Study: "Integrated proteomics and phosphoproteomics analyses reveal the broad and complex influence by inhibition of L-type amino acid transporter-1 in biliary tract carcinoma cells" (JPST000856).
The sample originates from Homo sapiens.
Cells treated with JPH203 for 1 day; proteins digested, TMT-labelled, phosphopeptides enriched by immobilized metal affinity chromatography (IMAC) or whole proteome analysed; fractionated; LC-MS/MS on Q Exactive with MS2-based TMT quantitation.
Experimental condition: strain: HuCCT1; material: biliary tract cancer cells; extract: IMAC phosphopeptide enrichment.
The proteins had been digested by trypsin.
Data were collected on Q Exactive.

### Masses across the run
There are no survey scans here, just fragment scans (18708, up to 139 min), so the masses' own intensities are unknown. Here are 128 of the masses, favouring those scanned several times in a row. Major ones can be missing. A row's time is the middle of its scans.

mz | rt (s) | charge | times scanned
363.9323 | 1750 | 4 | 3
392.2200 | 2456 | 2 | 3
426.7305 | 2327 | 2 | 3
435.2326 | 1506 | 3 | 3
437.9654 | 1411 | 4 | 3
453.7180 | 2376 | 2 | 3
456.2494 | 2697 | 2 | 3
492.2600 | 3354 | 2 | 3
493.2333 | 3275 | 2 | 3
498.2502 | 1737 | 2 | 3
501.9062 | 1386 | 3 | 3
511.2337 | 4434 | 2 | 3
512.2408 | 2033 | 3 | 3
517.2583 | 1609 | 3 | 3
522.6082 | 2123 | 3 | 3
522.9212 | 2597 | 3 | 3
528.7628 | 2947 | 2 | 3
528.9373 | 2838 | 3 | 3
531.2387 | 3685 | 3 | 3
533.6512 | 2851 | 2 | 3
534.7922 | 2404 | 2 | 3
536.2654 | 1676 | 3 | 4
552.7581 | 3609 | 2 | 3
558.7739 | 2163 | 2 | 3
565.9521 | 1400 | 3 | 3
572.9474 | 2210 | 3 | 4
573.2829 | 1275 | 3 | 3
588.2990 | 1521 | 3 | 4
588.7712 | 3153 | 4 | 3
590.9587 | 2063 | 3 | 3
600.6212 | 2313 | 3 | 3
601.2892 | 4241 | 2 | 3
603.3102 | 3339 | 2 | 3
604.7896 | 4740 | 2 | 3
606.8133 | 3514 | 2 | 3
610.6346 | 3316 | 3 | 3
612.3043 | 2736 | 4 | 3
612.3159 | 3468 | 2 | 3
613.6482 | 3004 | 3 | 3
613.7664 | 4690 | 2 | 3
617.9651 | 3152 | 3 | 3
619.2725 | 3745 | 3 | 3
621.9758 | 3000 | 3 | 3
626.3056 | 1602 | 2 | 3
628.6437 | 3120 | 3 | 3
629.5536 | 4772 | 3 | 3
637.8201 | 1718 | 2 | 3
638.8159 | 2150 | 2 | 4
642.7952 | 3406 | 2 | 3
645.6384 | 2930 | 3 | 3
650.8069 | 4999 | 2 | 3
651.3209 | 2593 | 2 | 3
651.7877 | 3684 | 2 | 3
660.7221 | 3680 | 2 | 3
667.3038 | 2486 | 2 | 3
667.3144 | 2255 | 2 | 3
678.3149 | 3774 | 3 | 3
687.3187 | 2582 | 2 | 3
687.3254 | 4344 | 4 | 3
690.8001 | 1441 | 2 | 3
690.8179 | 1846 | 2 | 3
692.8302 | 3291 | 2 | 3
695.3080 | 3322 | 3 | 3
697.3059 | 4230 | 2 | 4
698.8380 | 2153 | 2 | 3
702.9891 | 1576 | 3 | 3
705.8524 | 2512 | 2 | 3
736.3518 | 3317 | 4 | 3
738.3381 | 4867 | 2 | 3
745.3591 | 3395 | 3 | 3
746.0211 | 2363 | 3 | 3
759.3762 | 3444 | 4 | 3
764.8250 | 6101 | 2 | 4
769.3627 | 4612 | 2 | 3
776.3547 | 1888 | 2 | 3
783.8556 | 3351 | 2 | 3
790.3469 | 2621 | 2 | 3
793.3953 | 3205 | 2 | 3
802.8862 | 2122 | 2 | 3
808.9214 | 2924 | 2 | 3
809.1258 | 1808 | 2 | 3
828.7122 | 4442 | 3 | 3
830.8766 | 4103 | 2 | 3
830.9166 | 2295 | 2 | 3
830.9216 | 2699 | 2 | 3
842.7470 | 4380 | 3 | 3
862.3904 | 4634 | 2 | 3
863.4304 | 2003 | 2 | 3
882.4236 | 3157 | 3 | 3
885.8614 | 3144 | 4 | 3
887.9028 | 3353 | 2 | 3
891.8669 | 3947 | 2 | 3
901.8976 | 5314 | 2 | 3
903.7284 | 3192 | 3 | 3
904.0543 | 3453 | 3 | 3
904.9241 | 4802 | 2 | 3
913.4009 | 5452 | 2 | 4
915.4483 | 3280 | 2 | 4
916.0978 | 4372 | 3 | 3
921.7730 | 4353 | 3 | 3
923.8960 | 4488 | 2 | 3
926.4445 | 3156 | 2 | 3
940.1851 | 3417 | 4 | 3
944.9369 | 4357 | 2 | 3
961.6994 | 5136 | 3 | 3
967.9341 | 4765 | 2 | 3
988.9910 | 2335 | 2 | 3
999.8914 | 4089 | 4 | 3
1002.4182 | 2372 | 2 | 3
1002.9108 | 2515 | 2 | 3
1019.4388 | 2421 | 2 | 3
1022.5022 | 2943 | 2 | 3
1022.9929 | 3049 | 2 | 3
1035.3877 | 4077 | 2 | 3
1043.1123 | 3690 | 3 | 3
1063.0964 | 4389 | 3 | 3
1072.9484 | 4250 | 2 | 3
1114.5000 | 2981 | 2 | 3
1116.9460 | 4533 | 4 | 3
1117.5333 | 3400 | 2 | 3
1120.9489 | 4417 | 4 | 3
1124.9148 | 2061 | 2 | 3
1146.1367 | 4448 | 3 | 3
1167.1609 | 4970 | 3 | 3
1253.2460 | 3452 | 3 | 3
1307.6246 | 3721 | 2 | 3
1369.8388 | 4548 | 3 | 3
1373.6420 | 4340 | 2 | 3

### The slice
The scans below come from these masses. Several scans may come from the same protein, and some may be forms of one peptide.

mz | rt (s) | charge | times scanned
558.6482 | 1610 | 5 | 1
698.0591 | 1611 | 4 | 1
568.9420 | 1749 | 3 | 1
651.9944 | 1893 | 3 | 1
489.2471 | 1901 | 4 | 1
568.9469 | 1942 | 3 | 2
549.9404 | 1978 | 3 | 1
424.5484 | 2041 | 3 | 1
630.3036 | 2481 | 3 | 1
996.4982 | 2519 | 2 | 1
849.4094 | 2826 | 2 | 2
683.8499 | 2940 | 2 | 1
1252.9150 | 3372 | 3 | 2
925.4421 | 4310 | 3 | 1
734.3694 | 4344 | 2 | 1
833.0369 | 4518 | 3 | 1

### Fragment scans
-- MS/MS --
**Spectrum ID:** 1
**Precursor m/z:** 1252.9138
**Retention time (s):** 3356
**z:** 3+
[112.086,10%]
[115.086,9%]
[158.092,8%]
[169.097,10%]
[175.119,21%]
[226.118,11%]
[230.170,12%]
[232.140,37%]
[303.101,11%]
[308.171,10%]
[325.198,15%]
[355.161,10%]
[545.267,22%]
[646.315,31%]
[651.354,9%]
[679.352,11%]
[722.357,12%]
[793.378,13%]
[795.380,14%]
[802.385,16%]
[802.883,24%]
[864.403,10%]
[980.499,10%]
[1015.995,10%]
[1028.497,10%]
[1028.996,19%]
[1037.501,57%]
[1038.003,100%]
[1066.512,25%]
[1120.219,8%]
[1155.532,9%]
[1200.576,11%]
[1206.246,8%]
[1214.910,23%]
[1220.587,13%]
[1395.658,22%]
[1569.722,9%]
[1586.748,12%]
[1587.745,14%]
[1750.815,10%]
Interpreted peaks: 175.119: y(1) +R, 232.140: y(2) +G, 545.267: y(5) +PSE, 646.315: y(6) +T, 1066.512: y(10), 1395.658: y(13) +PTM, 1037.501: y(19)++, 303.101: b(2) +(ac)-ME, 795.380: b(7), 158.092: y(1)-NH3, 1028.497: y(19)-H2O++, 1028.996: y(19)-NH3++, 864.403: b(8)-H3PO4, 793.378: b(14)-H3PO4++, 169.097: internal-PA, 226.118: internal-PQ, 325.198: internal-PAR, 355.161: internal-PQE, 679.352: internal-PARPQE, 722.357: internal-PRPQQD, 112.086: immonium R-NH3, 1038.003: y(19)++ isotope
Proposed peptide: (ac)-MEPAPARS(ph)PRPQQDPARPQEPTMPPPETPSEGR
How sure: 90%
Source protein: Protein PML (PML, P29590)

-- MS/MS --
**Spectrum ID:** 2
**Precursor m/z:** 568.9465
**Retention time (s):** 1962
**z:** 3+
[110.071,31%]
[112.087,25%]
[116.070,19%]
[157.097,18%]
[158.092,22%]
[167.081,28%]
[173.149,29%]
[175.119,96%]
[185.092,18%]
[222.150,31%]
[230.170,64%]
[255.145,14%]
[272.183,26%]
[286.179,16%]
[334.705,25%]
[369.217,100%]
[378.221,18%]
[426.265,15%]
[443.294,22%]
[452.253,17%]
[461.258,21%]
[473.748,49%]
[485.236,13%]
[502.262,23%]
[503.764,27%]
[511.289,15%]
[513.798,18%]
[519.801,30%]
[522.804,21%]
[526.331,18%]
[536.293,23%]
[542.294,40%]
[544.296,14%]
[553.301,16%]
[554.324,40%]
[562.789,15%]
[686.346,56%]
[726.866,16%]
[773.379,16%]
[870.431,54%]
Interpreted peaks: 175.119: y(1) +R, 502.262: y(4) +PTE, 686.346: y(6) +PS, 773.379: y(7) +S, 870.431: y(8) +P, 443.294: b(2) +(tmt)-GR, 222.150: b(2)++, 286.179: b(3)++ +Q, 334.705: b(4)++ +P, 158.092: y(1)-NH3, 485.236: y(4)-NH3, 426.265: b(2)-NH3, 554.324: b(3)-NH3, 369.217: b(5)-H3PO4++, 461.258: b(7)-H3PO4++, 553.301: b(9)-H3PO4++, 536.293: parent-H3PO4+++, 157.097: internal-PS-CO, 167.081: internal-PS-H2O, 185.092: internal-PS, 112.087: immonium R-NH3, 230.170: tag ion
Proposed peptide: (tmt)-GRQPS(ph)PSPSPTER
How sure: 99%
Source protein: Protein PML (PML, P29590)

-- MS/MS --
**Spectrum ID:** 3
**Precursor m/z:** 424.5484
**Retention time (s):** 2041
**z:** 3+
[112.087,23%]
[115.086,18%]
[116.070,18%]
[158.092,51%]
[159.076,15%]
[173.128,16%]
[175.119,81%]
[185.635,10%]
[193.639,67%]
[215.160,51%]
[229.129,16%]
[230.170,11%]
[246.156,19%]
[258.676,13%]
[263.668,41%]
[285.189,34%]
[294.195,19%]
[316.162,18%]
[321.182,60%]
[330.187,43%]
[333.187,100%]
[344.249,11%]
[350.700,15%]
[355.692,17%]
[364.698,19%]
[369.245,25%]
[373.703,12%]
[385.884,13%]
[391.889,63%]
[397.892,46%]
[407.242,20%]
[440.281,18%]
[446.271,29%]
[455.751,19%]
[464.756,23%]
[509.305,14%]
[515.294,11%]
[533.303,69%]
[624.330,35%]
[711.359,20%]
Interpreted peaks: 175.119: y(1) +R, 246.156: y(2) +A, 333.187: y(3) +S, 446.271: y(4) +L, 533.303: y(5) +S, 193.639: b(1)++ +(tmt)-R, 158.092: y(1)-NH3, 229.129: y(2)-NH3, 316.162: y(3)-NH3, 515.294: y(5)-H2O, 440.281: b(2)-NH3, 263.668: b(3)-H3PO4++, 321.182: b(4)-H3PO4++, 364.698: b(5)-H3PO4++, 464.756: b(7)-H3PO4++, 391.889: parent-H3PO4+++, 159.076: internal-SA, 112.087: immonium R-NH3, 230.170: tag ion
Proposed peptide: (tmt)-RAS(ph)DSLSAR
How sure: 99%
Source protein: Phospholipid-transporting ATPase IG (ATP11C, Q8NB49)

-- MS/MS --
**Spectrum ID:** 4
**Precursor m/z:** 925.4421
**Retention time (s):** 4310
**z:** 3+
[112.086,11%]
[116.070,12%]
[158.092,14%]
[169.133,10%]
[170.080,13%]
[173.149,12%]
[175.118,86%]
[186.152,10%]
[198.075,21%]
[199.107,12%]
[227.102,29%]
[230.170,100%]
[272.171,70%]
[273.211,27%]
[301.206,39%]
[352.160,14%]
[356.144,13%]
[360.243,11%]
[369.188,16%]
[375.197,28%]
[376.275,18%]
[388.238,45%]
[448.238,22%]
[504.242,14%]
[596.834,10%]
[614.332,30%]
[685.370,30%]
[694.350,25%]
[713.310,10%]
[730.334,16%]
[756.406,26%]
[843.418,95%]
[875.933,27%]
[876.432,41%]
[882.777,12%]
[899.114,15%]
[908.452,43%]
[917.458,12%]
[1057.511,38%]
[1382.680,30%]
Interpreted peaks: 175.118: y(1) +R, 375.197: y(3) +AE, 504.242: y(4) +E, 730.334: y(6) +PE, 843.418: y(7) +L, 1057.511: y(9) +VD, 1382.680: y(12) +PID, 875.933: y(15)++ +PRD, 301.206: b(1) +(tmt)-A, 388.238: b(2) +S, 614.332: b(4) +PE, 685.370: b(5) +A, 756.406: b(6) +A, 158.092: y(1)-NH3, 713.310: y(6)-NH3, 917.458: b(16)-H3PO4++, 273.211: a(1), 360.243: a(2), 199.107: internal-TP, 227.102: internal-PE, 356.144: internal-PEE, 369.188: internal-PRD, 694.350: internal-PRDPID, 112.086: immonium R-NH3, 230.170: tag ion, 876.432: y(15)++ isotope
Proposed peptide: (tmt)-ASPEAAS(ph)TPRDPIDVDLPEEAER
How sure: 65%
Alternatives: (tmt)-ASPEAAST(ph)PRDPIDVDLPEEAER (35%)
Too few site-determining ions to place the modification firmly.
Source protein: Protein PML (PML, P29590)

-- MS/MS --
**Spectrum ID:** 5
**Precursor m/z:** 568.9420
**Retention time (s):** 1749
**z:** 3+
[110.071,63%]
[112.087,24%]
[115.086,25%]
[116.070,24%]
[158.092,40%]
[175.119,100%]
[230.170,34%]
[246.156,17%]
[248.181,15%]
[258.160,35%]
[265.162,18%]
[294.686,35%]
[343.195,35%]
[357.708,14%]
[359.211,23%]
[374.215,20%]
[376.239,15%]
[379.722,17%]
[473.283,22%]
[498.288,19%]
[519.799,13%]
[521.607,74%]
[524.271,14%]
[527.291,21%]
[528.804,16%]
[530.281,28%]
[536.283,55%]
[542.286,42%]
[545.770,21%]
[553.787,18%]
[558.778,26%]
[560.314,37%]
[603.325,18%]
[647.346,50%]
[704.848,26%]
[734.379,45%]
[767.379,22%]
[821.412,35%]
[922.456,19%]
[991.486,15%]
Interpreted peaks: 175.119: y(1) +R, 246.156: y(2) +A, 374.215: y(3) +Q, 473.283: y(4) +V, 560.314: y(5) +S, 647.346: y(6) +S, 734.379: y(7) +S, 821.412: y(8) +S, 922.456: y(9) +T, 359.211: b(1) +(tmt)-E, 258.160: b(2)++ +R, 158.092: y(1)-NH3, 991.486: y(10)-H3PO4, 498.288: b(2)-NH3, 343.195: b(4)-H3PO4++, 524.271: b(8)-H3PO4++, 536.283: parent-H3PO4+++, 112.087: immonium R-NH3, 230.170: tag ion
Proposed peptide: (tmt)-ERTS(ph)TSSSSVQAR
How sure: 80%
Alternatives: (tmt)-ERT(ph)STSSSSVQAR (15%)
Too few site-determining ions to place the modification firmly.
Source protein: Apoptotic chromatin condensation inducer in the nucleus (ACIN1, Q9UKV3)

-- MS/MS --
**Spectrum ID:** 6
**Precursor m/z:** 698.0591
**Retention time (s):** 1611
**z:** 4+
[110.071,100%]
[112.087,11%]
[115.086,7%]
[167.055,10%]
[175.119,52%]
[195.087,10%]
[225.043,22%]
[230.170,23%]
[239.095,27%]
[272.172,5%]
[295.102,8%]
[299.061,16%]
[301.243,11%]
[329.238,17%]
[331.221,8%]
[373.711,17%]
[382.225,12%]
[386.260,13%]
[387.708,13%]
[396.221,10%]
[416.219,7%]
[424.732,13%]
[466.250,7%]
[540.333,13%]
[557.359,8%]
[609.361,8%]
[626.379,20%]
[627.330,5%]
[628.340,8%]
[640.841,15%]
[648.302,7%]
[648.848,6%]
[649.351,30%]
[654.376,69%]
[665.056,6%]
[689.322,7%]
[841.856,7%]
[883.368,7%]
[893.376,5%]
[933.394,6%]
Interpreted peaks: 175.119: y(1) +R, 331.221: y(2) +R, 648.302: y(5) +DSD, 329.238: b(1) +(tmt)-V, 386.260: b(2) +G, 540.333: b(4) +PG, 654.376: b(5) +N, 396.221: b(6)++ +H, 424.732: b(7)++ +G, 933.394: y(8)-H2O, 387.708: b(6)-NH3++, 416.219: b(7)-NH3++, 466.250: b(8)-H3PO4++, 301.243: a(1), 626.379: a(5), 195.087: internal-HG, 110.071: immonium H, 112.087: immonium R-NH3, 230.170: tag ion
Proposed peptide: (tmt)-VGPGNHGT(ph)EGSGGERHSDTDSDRR
How sure: 40%
Alternatives: (tmt)-VGPGNHGTEGSGGERHS(ph)DTDSDRR (20%); (tmt)-VGPGNHGTEGSGGERHSDT(ph)DSDRR (15%); (tmt)-VGPGNHGTEGS(ph)GGERHSDTDSDRR (10%)
Too few site-determining ions to place the modification firmly.
Source protein: Translocation protein SEC62 (SEC62, Q99442)

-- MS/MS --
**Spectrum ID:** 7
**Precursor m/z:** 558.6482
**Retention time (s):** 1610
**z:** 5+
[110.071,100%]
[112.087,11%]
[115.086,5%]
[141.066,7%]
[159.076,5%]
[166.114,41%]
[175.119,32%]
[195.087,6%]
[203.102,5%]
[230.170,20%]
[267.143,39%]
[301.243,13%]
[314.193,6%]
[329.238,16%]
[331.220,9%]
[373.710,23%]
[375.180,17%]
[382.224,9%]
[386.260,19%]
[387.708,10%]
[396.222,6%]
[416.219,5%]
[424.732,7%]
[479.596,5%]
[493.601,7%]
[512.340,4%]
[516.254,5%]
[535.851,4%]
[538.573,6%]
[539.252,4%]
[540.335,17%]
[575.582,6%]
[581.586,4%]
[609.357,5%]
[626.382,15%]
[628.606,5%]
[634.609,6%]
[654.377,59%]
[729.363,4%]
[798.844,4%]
Interpreted peaks: 175.119: y(1) +R, 331.220: y(2) +R, 166.114: y(2)++, 267.143: y(4)++ +SD, 375.180: y(6)++ +TD, 329.238: b(1) +(tmt)-V, 386.260: b(2) +G, 540.335: b(4) +PG, 654.377: b(5) +N, 396.222: b(6)++ +H, 424.732: b(7)++ +G, 314.193: y(2)-NH3, 516.254: y(4)-NH3, 387.708: b(6)-NH3++, 416.219: b(7)-NH3++, 301.243: a(1), 512.340: a(4), 626.382: a(5), 141.066: internal-GT-H2O, 159.076: internal-GT, 195.087: internal-HG, 110.071: immonium H, 112.087: immonium R-NH3, 230.170: tag ion
Proposed peptide: (tmt)-VGPGNHGTEGSGGERHS(ph)DTDSDRR
How sure: 35%
Alternatives: (tmt)-VGPGNHGTEGS(ph)GGERHSDTDSDRR (30%); (tmt)-VGPGNHGT(ph)EGSGGERHSDTDSDRR (25%)
Too few site-determining ions to place the modification firmly.
Source protein: Translocation protein SEC62 (SEC62, Q99442)

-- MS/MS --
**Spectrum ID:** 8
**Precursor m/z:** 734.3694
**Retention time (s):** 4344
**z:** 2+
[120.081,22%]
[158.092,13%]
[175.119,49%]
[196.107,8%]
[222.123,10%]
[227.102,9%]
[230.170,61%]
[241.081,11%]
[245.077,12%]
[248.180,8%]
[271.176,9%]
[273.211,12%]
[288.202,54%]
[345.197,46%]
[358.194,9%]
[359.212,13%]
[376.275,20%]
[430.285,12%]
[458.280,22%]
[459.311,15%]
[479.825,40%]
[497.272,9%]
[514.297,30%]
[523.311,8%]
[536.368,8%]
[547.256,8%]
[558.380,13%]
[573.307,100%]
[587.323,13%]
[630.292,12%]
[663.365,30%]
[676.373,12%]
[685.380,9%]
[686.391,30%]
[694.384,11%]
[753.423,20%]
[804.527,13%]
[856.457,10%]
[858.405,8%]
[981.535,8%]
Interpreted peaks: 175.119: y(1) +R, 288.202: y(2) +L, 514.297: y(4) +PE, 345.197: b(1) +(tmt)-D, 458.280: b(2) +L, 573.307: b(3) +D, 686.391: b(4) +I, 158.092: y(1)-NH3, 271.176: y(2)-NH3, 497.272: y(4)-NH3, 856.457: b(6)-H3PO4, 430.285: a(2), 685.380: parent-H3PO4++, 227.102: internal-PE, 230.170: tag ion
Proposed peptide: (tmt)-DLDITS(ph)PELR
How sure: 85%
Alternatives: (tmt)-DLDIT(ph)SPELR (15%)
Too few site-determining ions to place the modification firmly.
Source protein: E3 ubiquitin-protein ligase TRIM21 (TRIM21, P19474)

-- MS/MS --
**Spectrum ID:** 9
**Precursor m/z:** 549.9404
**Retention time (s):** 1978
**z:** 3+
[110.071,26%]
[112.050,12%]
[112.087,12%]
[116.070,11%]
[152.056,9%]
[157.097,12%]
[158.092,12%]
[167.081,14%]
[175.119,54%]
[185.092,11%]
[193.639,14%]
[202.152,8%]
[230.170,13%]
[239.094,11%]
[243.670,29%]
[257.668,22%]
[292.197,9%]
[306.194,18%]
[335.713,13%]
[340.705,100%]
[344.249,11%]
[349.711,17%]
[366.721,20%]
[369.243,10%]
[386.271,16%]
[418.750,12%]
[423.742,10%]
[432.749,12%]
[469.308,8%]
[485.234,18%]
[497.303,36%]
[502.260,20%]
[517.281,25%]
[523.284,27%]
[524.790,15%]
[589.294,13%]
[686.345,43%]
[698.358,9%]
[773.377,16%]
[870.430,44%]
Against scan 2, this peptide measures about 57.02 Da lighter. Recurring here: that scan's y(1), y(4), y(6), y(7) and y(8). Moved by the same mass, divided by the ion's charge: scan 2's b(2) to 386.271 (b(1) here), b(2)++ to 193.639 (b(1)++ here), b(3)++ to 257.668 (b(2)++ here), b(4)++ to 306.194 (b(3)++ here).
Interpreted peaks: 175.119: y(1) +R, 502.260: y(4) +PTE, 589.294: y(5) +S, 686.345: y(6) +P, 773.377: y(7) +S, 870.430: y(8) +P, 386.271: b(1) +(tmt)-R, 193.639: b(1)++, 257.668: b(2)++ +Q, 306.194: b(3)++ +P, 158.092: y(1)-NH3, 485.234: y(4)-NH3, 497.303: b(2)-NH3, 340.705: b(4)-H3PO4++, 432.749: b(6)-H3PO4++, 524.790: b(8)-H3PO4++, 517.281: parent-H3PO4+++, 157.097: internal-PS-CO, 167.081: internal-PS-H2O, 185.092: internal-PS, 112.087: immonium R-NH3, 230.170: tag ion
Proposed peptide: (tmt)-RQPS(ph)PSPSPTER
How sure: 99%
Source protein: Protein PML (PML, P29590)

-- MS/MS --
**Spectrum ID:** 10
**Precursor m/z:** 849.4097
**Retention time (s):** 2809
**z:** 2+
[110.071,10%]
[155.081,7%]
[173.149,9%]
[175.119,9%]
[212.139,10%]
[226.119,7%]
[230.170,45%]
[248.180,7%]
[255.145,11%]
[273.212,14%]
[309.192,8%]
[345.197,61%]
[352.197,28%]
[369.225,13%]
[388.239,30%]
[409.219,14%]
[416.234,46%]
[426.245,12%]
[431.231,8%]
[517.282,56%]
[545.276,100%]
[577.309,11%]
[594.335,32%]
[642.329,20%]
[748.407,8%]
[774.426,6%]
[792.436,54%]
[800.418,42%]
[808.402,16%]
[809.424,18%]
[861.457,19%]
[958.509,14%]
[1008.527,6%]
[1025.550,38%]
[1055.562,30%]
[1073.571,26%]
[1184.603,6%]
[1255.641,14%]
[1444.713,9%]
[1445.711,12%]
Interpreted peaks: 175.119: y(1) +R, 369.225: y(3) +PP, 426.245: y(4) +G, 594.335: y(6) +PA, 792.436: y(8) +PT, 345.197: b(1) +(tmt)-D, 416.234: b(2) +A, 545.276: b(3) +E, 642.329: b(4) +P, 255.145: y(2)-NH3, 352.197: y(3)-NH3, 409.219: y(4)-NH3, 577.309: y(6)-NH3, 774.426: y(8)-H2O, 861.457: y(9)-H3PO4, 431.231: y(9)-H3PO4++, 958.509: y(10)-H3PO4, 1055.562: y(11)-H3PO4, 1184.603: y(12)-H3PO4, 1255.641: y(13)-H3PO4, 808.402: b(6)-H3PO4, 388.239: a(2), 517.282: a(3), 800.418: parent-H3PO4++, 155.081: internal-GP, 226.119: internal-PAG, 230.170: tag ion
Proposed peptide: (tmt)-DAEPPS(ph)PTPAGPPR
How sure: 99%
Source protein: Adenylate cyclase type 6 (ADCY6, O43306)

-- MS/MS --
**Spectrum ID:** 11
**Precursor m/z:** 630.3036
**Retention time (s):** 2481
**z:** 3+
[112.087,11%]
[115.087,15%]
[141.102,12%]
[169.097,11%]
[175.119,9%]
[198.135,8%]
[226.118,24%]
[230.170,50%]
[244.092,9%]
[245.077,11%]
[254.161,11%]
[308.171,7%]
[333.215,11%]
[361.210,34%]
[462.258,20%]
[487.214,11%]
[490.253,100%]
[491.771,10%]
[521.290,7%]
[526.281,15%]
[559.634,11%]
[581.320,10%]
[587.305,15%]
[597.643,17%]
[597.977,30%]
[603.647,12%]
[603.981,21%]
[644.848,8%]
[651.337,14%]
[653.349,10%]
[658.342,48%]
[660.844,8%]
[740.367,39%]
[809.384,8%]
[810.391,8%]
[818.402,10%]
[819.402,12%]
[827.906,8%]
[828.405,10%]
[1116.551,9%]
Interpreted peaks: 487.214: y(4), 740.367: y(6) +PR, 361.210: b(1) +(tmt)-M, 490.253: b(2) +E, 587.305: b(3) +P, 658.342: b(4) +A, 491.771: b(7)++ +PAR, 244.092: y(2)-H2O, 245.077: y(2)-NH3, 809.384: y(7)-H3PO4, 651.337: y(12)-H3PO4++, 526.281: b(8)-H3PO4++, 333.215: a(1), 462.258: a(2), 597.643: parent-H3PO4+++, 141.102: internal-PA-CO, 169.097: internal-PA, 226.118: internal-PQ, 254.161: internal-PR, 112.087: immonium R-NH3, 230.170: tag ion, 597.977: parent-H3PO4+++ isotope, 810.391: y(7)-H3PO4 isotope
Proposed peptide: (tmt)-MEPAPARS(ph)PRPQQD
How sure: 99%
Source protein: Protein PML (PML, P29590)

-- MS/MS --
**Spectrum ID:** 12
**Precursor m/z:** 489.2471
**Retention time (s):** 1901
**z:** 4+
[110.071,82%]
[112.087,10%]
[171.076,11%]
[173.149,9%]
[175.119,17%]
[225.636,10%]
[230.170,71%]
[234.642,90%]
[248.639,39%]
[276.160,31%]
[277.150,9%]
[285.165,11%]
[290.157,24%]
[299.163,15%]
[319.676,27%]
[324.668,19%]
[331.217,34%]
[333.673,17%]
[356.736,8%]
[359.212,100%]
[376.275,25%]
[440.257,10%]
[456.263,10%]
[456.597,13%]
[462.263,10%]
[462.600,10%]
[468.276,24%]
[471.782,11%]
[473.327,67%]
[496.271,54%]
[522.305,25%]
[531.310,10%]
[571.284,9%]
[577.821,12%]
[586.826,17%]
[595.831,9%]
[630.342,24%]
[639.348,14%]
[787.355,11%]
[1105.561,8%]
Interpreted peaks: 376.275: y(1) +K(tmt), 473.327: y(2) +P, 359.212: b(1) +(tmt)-E, 496.271: b(2) +H, 248.639: b(2)++, 299.163: b(3)++ +T, 356.736: y(4)-H3PO4++, 471.782: y(6)-H3PO4++, 522.305: y(7)-H3PO4++, 586.826: y(8)-H3PO4++, 630.342: y(9)-H3PO4++, 290.157: b(3)-H2O++, 333.673: b(4)-H2O++, 331.217: a(1), 468.276: a(2), 110.071: immonium H, 112.087: immonium R-NH3, 230.170: tag ion
Proposed peptide: (tmt)-EHTSETTERT(ph)PK(tmt)
How sure: 90%
Source protein: Centromere protein F (CENPF, P49454)

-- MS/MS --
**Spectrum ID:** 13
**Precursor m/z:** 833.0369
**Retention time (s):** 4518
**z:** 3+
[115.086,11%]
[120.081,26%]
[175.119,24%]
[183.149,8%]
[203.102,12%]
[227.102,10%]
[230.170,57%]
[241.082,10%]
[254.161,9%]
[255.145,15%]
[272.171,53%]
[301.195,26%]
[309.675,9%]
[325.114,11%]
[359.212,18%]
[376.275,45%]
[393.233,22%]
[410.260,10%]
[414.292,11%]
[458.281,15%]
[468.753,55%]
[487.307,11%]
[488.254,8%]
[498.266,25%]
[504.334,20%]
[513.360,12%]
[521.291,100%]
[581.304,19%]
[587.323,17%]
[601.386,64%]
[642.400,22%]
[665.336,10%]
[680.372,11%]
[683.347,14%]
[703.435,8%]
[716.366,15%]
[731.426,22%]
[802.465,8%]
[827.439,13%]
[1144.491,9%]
Interpreted peaks: 175.119: y(1) +R, 272.171: y(2) +P, 498.266: y(4) +PE, 393.233: b(1) +(tmt)-Y, 521.291: b(2) +Q, 731.426: b(4) +PL, 802.465: b(5) +A, 254.161: y(2)-H2O, 255.145: y(2)-NH3, 581.304: y(5)-H3PO4, 680.372: y(6)-H3PO4, 827.439: y(7)-H3PO4, 703.435: a(4), 120.081: immonium F, 230.170: tag ion
Proposed peptide: (tmt)-YQPLAS(ph)TASDNDFVT(ph)PEPR
How sure: 55%
Alternatives: (tmt)-YQPLAST(ph)ASDNDFVT(ph)PEPR (25%); (tmt)-YQPLASTAS(ph)DNDFVT(ph)PEPR (15%)
Too few site-determining ions to place the modification firmly.
Source protein: Condensin complex subunit 1 (NCAPD2, Q15021)

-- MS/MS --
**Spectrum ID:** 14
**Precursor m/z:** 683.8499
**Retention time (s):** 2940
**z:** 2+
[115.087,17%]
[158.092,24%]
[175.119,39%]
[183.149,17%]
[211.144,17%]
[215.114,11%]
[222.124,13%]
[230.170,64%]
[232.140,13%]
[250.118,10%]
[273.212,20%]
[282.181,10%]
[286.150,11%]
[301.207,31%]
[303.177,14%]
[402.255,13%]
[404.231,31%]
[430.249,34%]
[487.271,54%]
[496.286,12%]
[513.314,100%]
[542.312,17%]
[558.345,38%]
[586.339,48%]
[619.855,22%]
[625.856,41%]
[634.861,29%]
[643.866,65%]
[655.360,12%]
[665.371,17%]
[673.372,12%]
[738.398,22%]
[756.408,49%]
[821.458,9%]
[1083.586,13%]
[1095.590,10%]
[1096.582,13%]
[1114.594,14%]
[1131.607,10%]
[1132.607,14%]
Interpreted peaks: 175.119: y(1) +R, 232.140: y(2) +G, 303.177: y(3) +A, 513.314: y(5) +PL, 301.207: b(1) +(tmt)-A, 430.249: b(2) +E, 487.271: b(3) +G, 586.339: b(4) +V, 673.372: b(5) +S, 158.092: y(1)-NH3, 215.114: y(2)-NH3, 286.150: y(3)-NH3, 496.286: y(5)-NH3, 655.360: b(5)-H2O, 756.408: b(6)-H3PO4, 273.212: a(1), 402.255: a(2), 558.345: a(4), 634.861: parent-H3PO4++, 183.149: internal-PL-CO, 211.144: internal-PL, 282.181: internal-PLA, 230.170: tag ion
Proposed peptide: (tmt)-AEGVST(ph)PLAGR
How sure: 95%
Source protein: Protein PML (PML, P29590)

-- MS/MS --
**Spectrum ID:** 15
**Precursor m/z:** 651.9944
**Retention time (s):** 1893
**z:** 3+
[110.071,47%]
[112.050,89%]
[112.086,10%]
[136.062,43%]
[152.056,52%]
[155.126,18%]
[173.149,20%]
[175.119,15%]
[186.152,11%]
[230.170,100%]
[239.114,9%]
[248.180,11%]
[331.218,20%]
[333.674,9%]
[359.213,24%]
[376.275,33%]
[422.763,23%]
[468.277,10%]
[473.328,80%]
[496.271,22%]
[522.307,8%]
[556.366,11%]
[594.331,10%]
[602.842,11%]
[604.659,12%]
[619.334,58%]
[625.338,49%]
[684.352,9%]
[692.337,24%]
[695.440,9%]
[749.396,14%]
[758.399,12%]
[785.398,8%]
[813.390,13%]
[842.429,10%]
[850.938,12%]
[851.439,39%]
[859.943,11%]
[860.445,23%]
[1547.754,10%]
The same neutral mass as scan 12, in a different charge state and at about the same time. The peaks in common include scan 12's b(1), b(2), y(1) and y(2).
Interpreted peaks: 376.275: y(1) +K(tmt), 473.328: y(2) +P, 359.213: b(1) +(tmt)-E, 496.271: b(2) +H, 684.352: b(4) +TS, 813.390: b(5) +E, 556.366: y(3)-H3PO4, 522.307: y(7)-H3PO4++, 749.396: y(11)-H3PO4++, 333.674: b(4)-H2O++, 692.337: b(10)-H3PO4++, 331.218: a(1), 468.277: a(2), 785.398: a(5), 619.334: parent-H3PO4+++, 110.071: immonium H, 112.086: immonium R-NH3, 230.170: tag ion
Proposed peptide: (tmt)-EHTSETTERT(ph)PK(tmt)
How sure: 90%
Source protein: Centromere protein F (CENPF, P49454)

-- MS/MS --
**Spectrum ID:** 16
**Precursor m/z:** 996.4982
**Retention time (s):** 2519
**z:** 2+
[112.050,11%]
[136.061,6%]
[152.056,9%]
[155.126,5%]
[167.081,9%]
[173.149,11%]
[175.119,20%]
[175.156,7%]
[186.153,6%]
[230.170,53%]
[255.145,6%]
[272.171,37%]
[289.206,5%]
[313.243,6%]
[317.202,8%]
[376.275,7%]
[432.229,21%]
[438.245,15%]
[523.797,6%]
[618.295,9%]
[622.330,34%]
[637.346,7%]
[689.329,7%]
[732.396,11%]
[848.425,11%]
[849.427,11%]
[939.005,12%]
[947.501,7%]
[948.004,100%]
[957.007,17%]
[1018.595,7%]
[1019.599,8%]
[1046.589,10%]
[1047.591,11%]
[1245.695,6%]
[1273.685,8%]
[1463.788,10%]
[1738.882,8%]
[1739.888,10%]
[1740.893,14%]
Interpreted peaks: 175.119: y(1) +R, 272.171: y(2) +P, 317.202: b(1) +(tmt)-S, 432.229: b(2) +D, 618.295: b(4) +GE, 689.329: b(5) +A, 1046.589: b(6) +K(tmt), 255.145: y(2)-NH3, 438.245: y(4)-H3PO4, 622.330: y(6)-H3PO4, 848.425: y(8)-H3PO4, 289.206: a(1), 1018.595: a(6), 947.501: parent-H3PO4++, 230.170: tag ion, 849.427: y(8)-H3PO4 isotope, 1019.599: a(6) isotope, 1047.591: b(6) isotope
Proposed peptide: (tmt)-SDGEAK(tmt)PEPSPS(ph)PR
How sure: 95%
Source protein: DNA (cytosine-5)-methyltransferase 1 (DNMT1, P26358)

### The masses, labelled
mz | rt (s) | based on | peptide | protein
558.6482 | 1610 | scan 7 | (tmt)-VGPGNHGTEGSGGERHS(ph)DTDSDRR (site uncertain) | SEC62
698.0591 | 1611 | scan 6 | (tmt)-VGPGNHGT(ph)EGSGGERHSDTDSDRR (site uncertain) | SEC62
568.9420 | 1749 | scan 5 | (tmt)-ERTS(ph)TSSSSVQAR (site uncertain) | ACIN1
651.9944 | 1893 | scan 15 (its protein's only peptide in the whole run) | (tmt)-EHTSETTERT(ph)PK(tmt) | CENPF (rests on one peptide)
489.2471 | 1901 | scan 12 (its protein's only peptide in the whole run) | (tmt)-EHTSETTERT(ph)PK(tmt) | CENPF (rests on one peptide)
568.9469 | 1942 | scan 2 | (tmt)-GRQPS(ph)PSPSPTER | PML
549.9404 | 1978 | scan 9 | (tmt)-RQPS(ph)PSPSPTER | PML
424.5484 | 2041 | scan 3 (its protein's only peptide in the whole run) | (tmt)-RAS(ph)DSLSAR | ATP11C (rests on one peptide)
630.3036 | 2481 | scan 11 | (tmt)-MEPAPARS(ph)PRPQQD | PML
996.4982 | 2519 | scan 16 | (tmt)-SDGEAK(tmt)PEPSPS(ph)PR | DNMT1
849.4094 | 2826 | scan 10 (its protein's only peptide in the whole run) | (tmt)-DAEPPS(ph)PTPAGPPR | ADCY6 (rests on one peptide)
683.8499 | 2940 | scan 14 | (tmt)-AEGVST(ph)PLAGR | PML
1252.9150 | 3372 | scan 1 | (ac)-MEPAPARS(ph)PRPQQDPARPQEPTMPPPETPSEGR | PML
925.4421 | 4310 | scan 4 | (tmt)-ASPEAAS(ph)TPRDPIDVDLPEEAER (site uncertain) | PML
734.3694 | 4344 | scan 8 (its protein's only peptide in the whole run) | (tmt)-DLDITS(ph)PELR (site uncertain) | TRIM21 (rests on one peptide)
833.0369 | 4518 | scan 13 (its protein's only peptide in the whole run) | (tmt)-YQPLAS(ph)TASDNDFVT(ph)PEPR (site uncertain) | NCAPD2 (rests on one peptide)

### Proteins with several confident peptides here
- Scans 1, 2, 4, 9, 11 and 14: 6 peptides of Protein PML (PML, P29590). These scans cover residues 1-44, 402-424 and 862-872 of its 882 residues.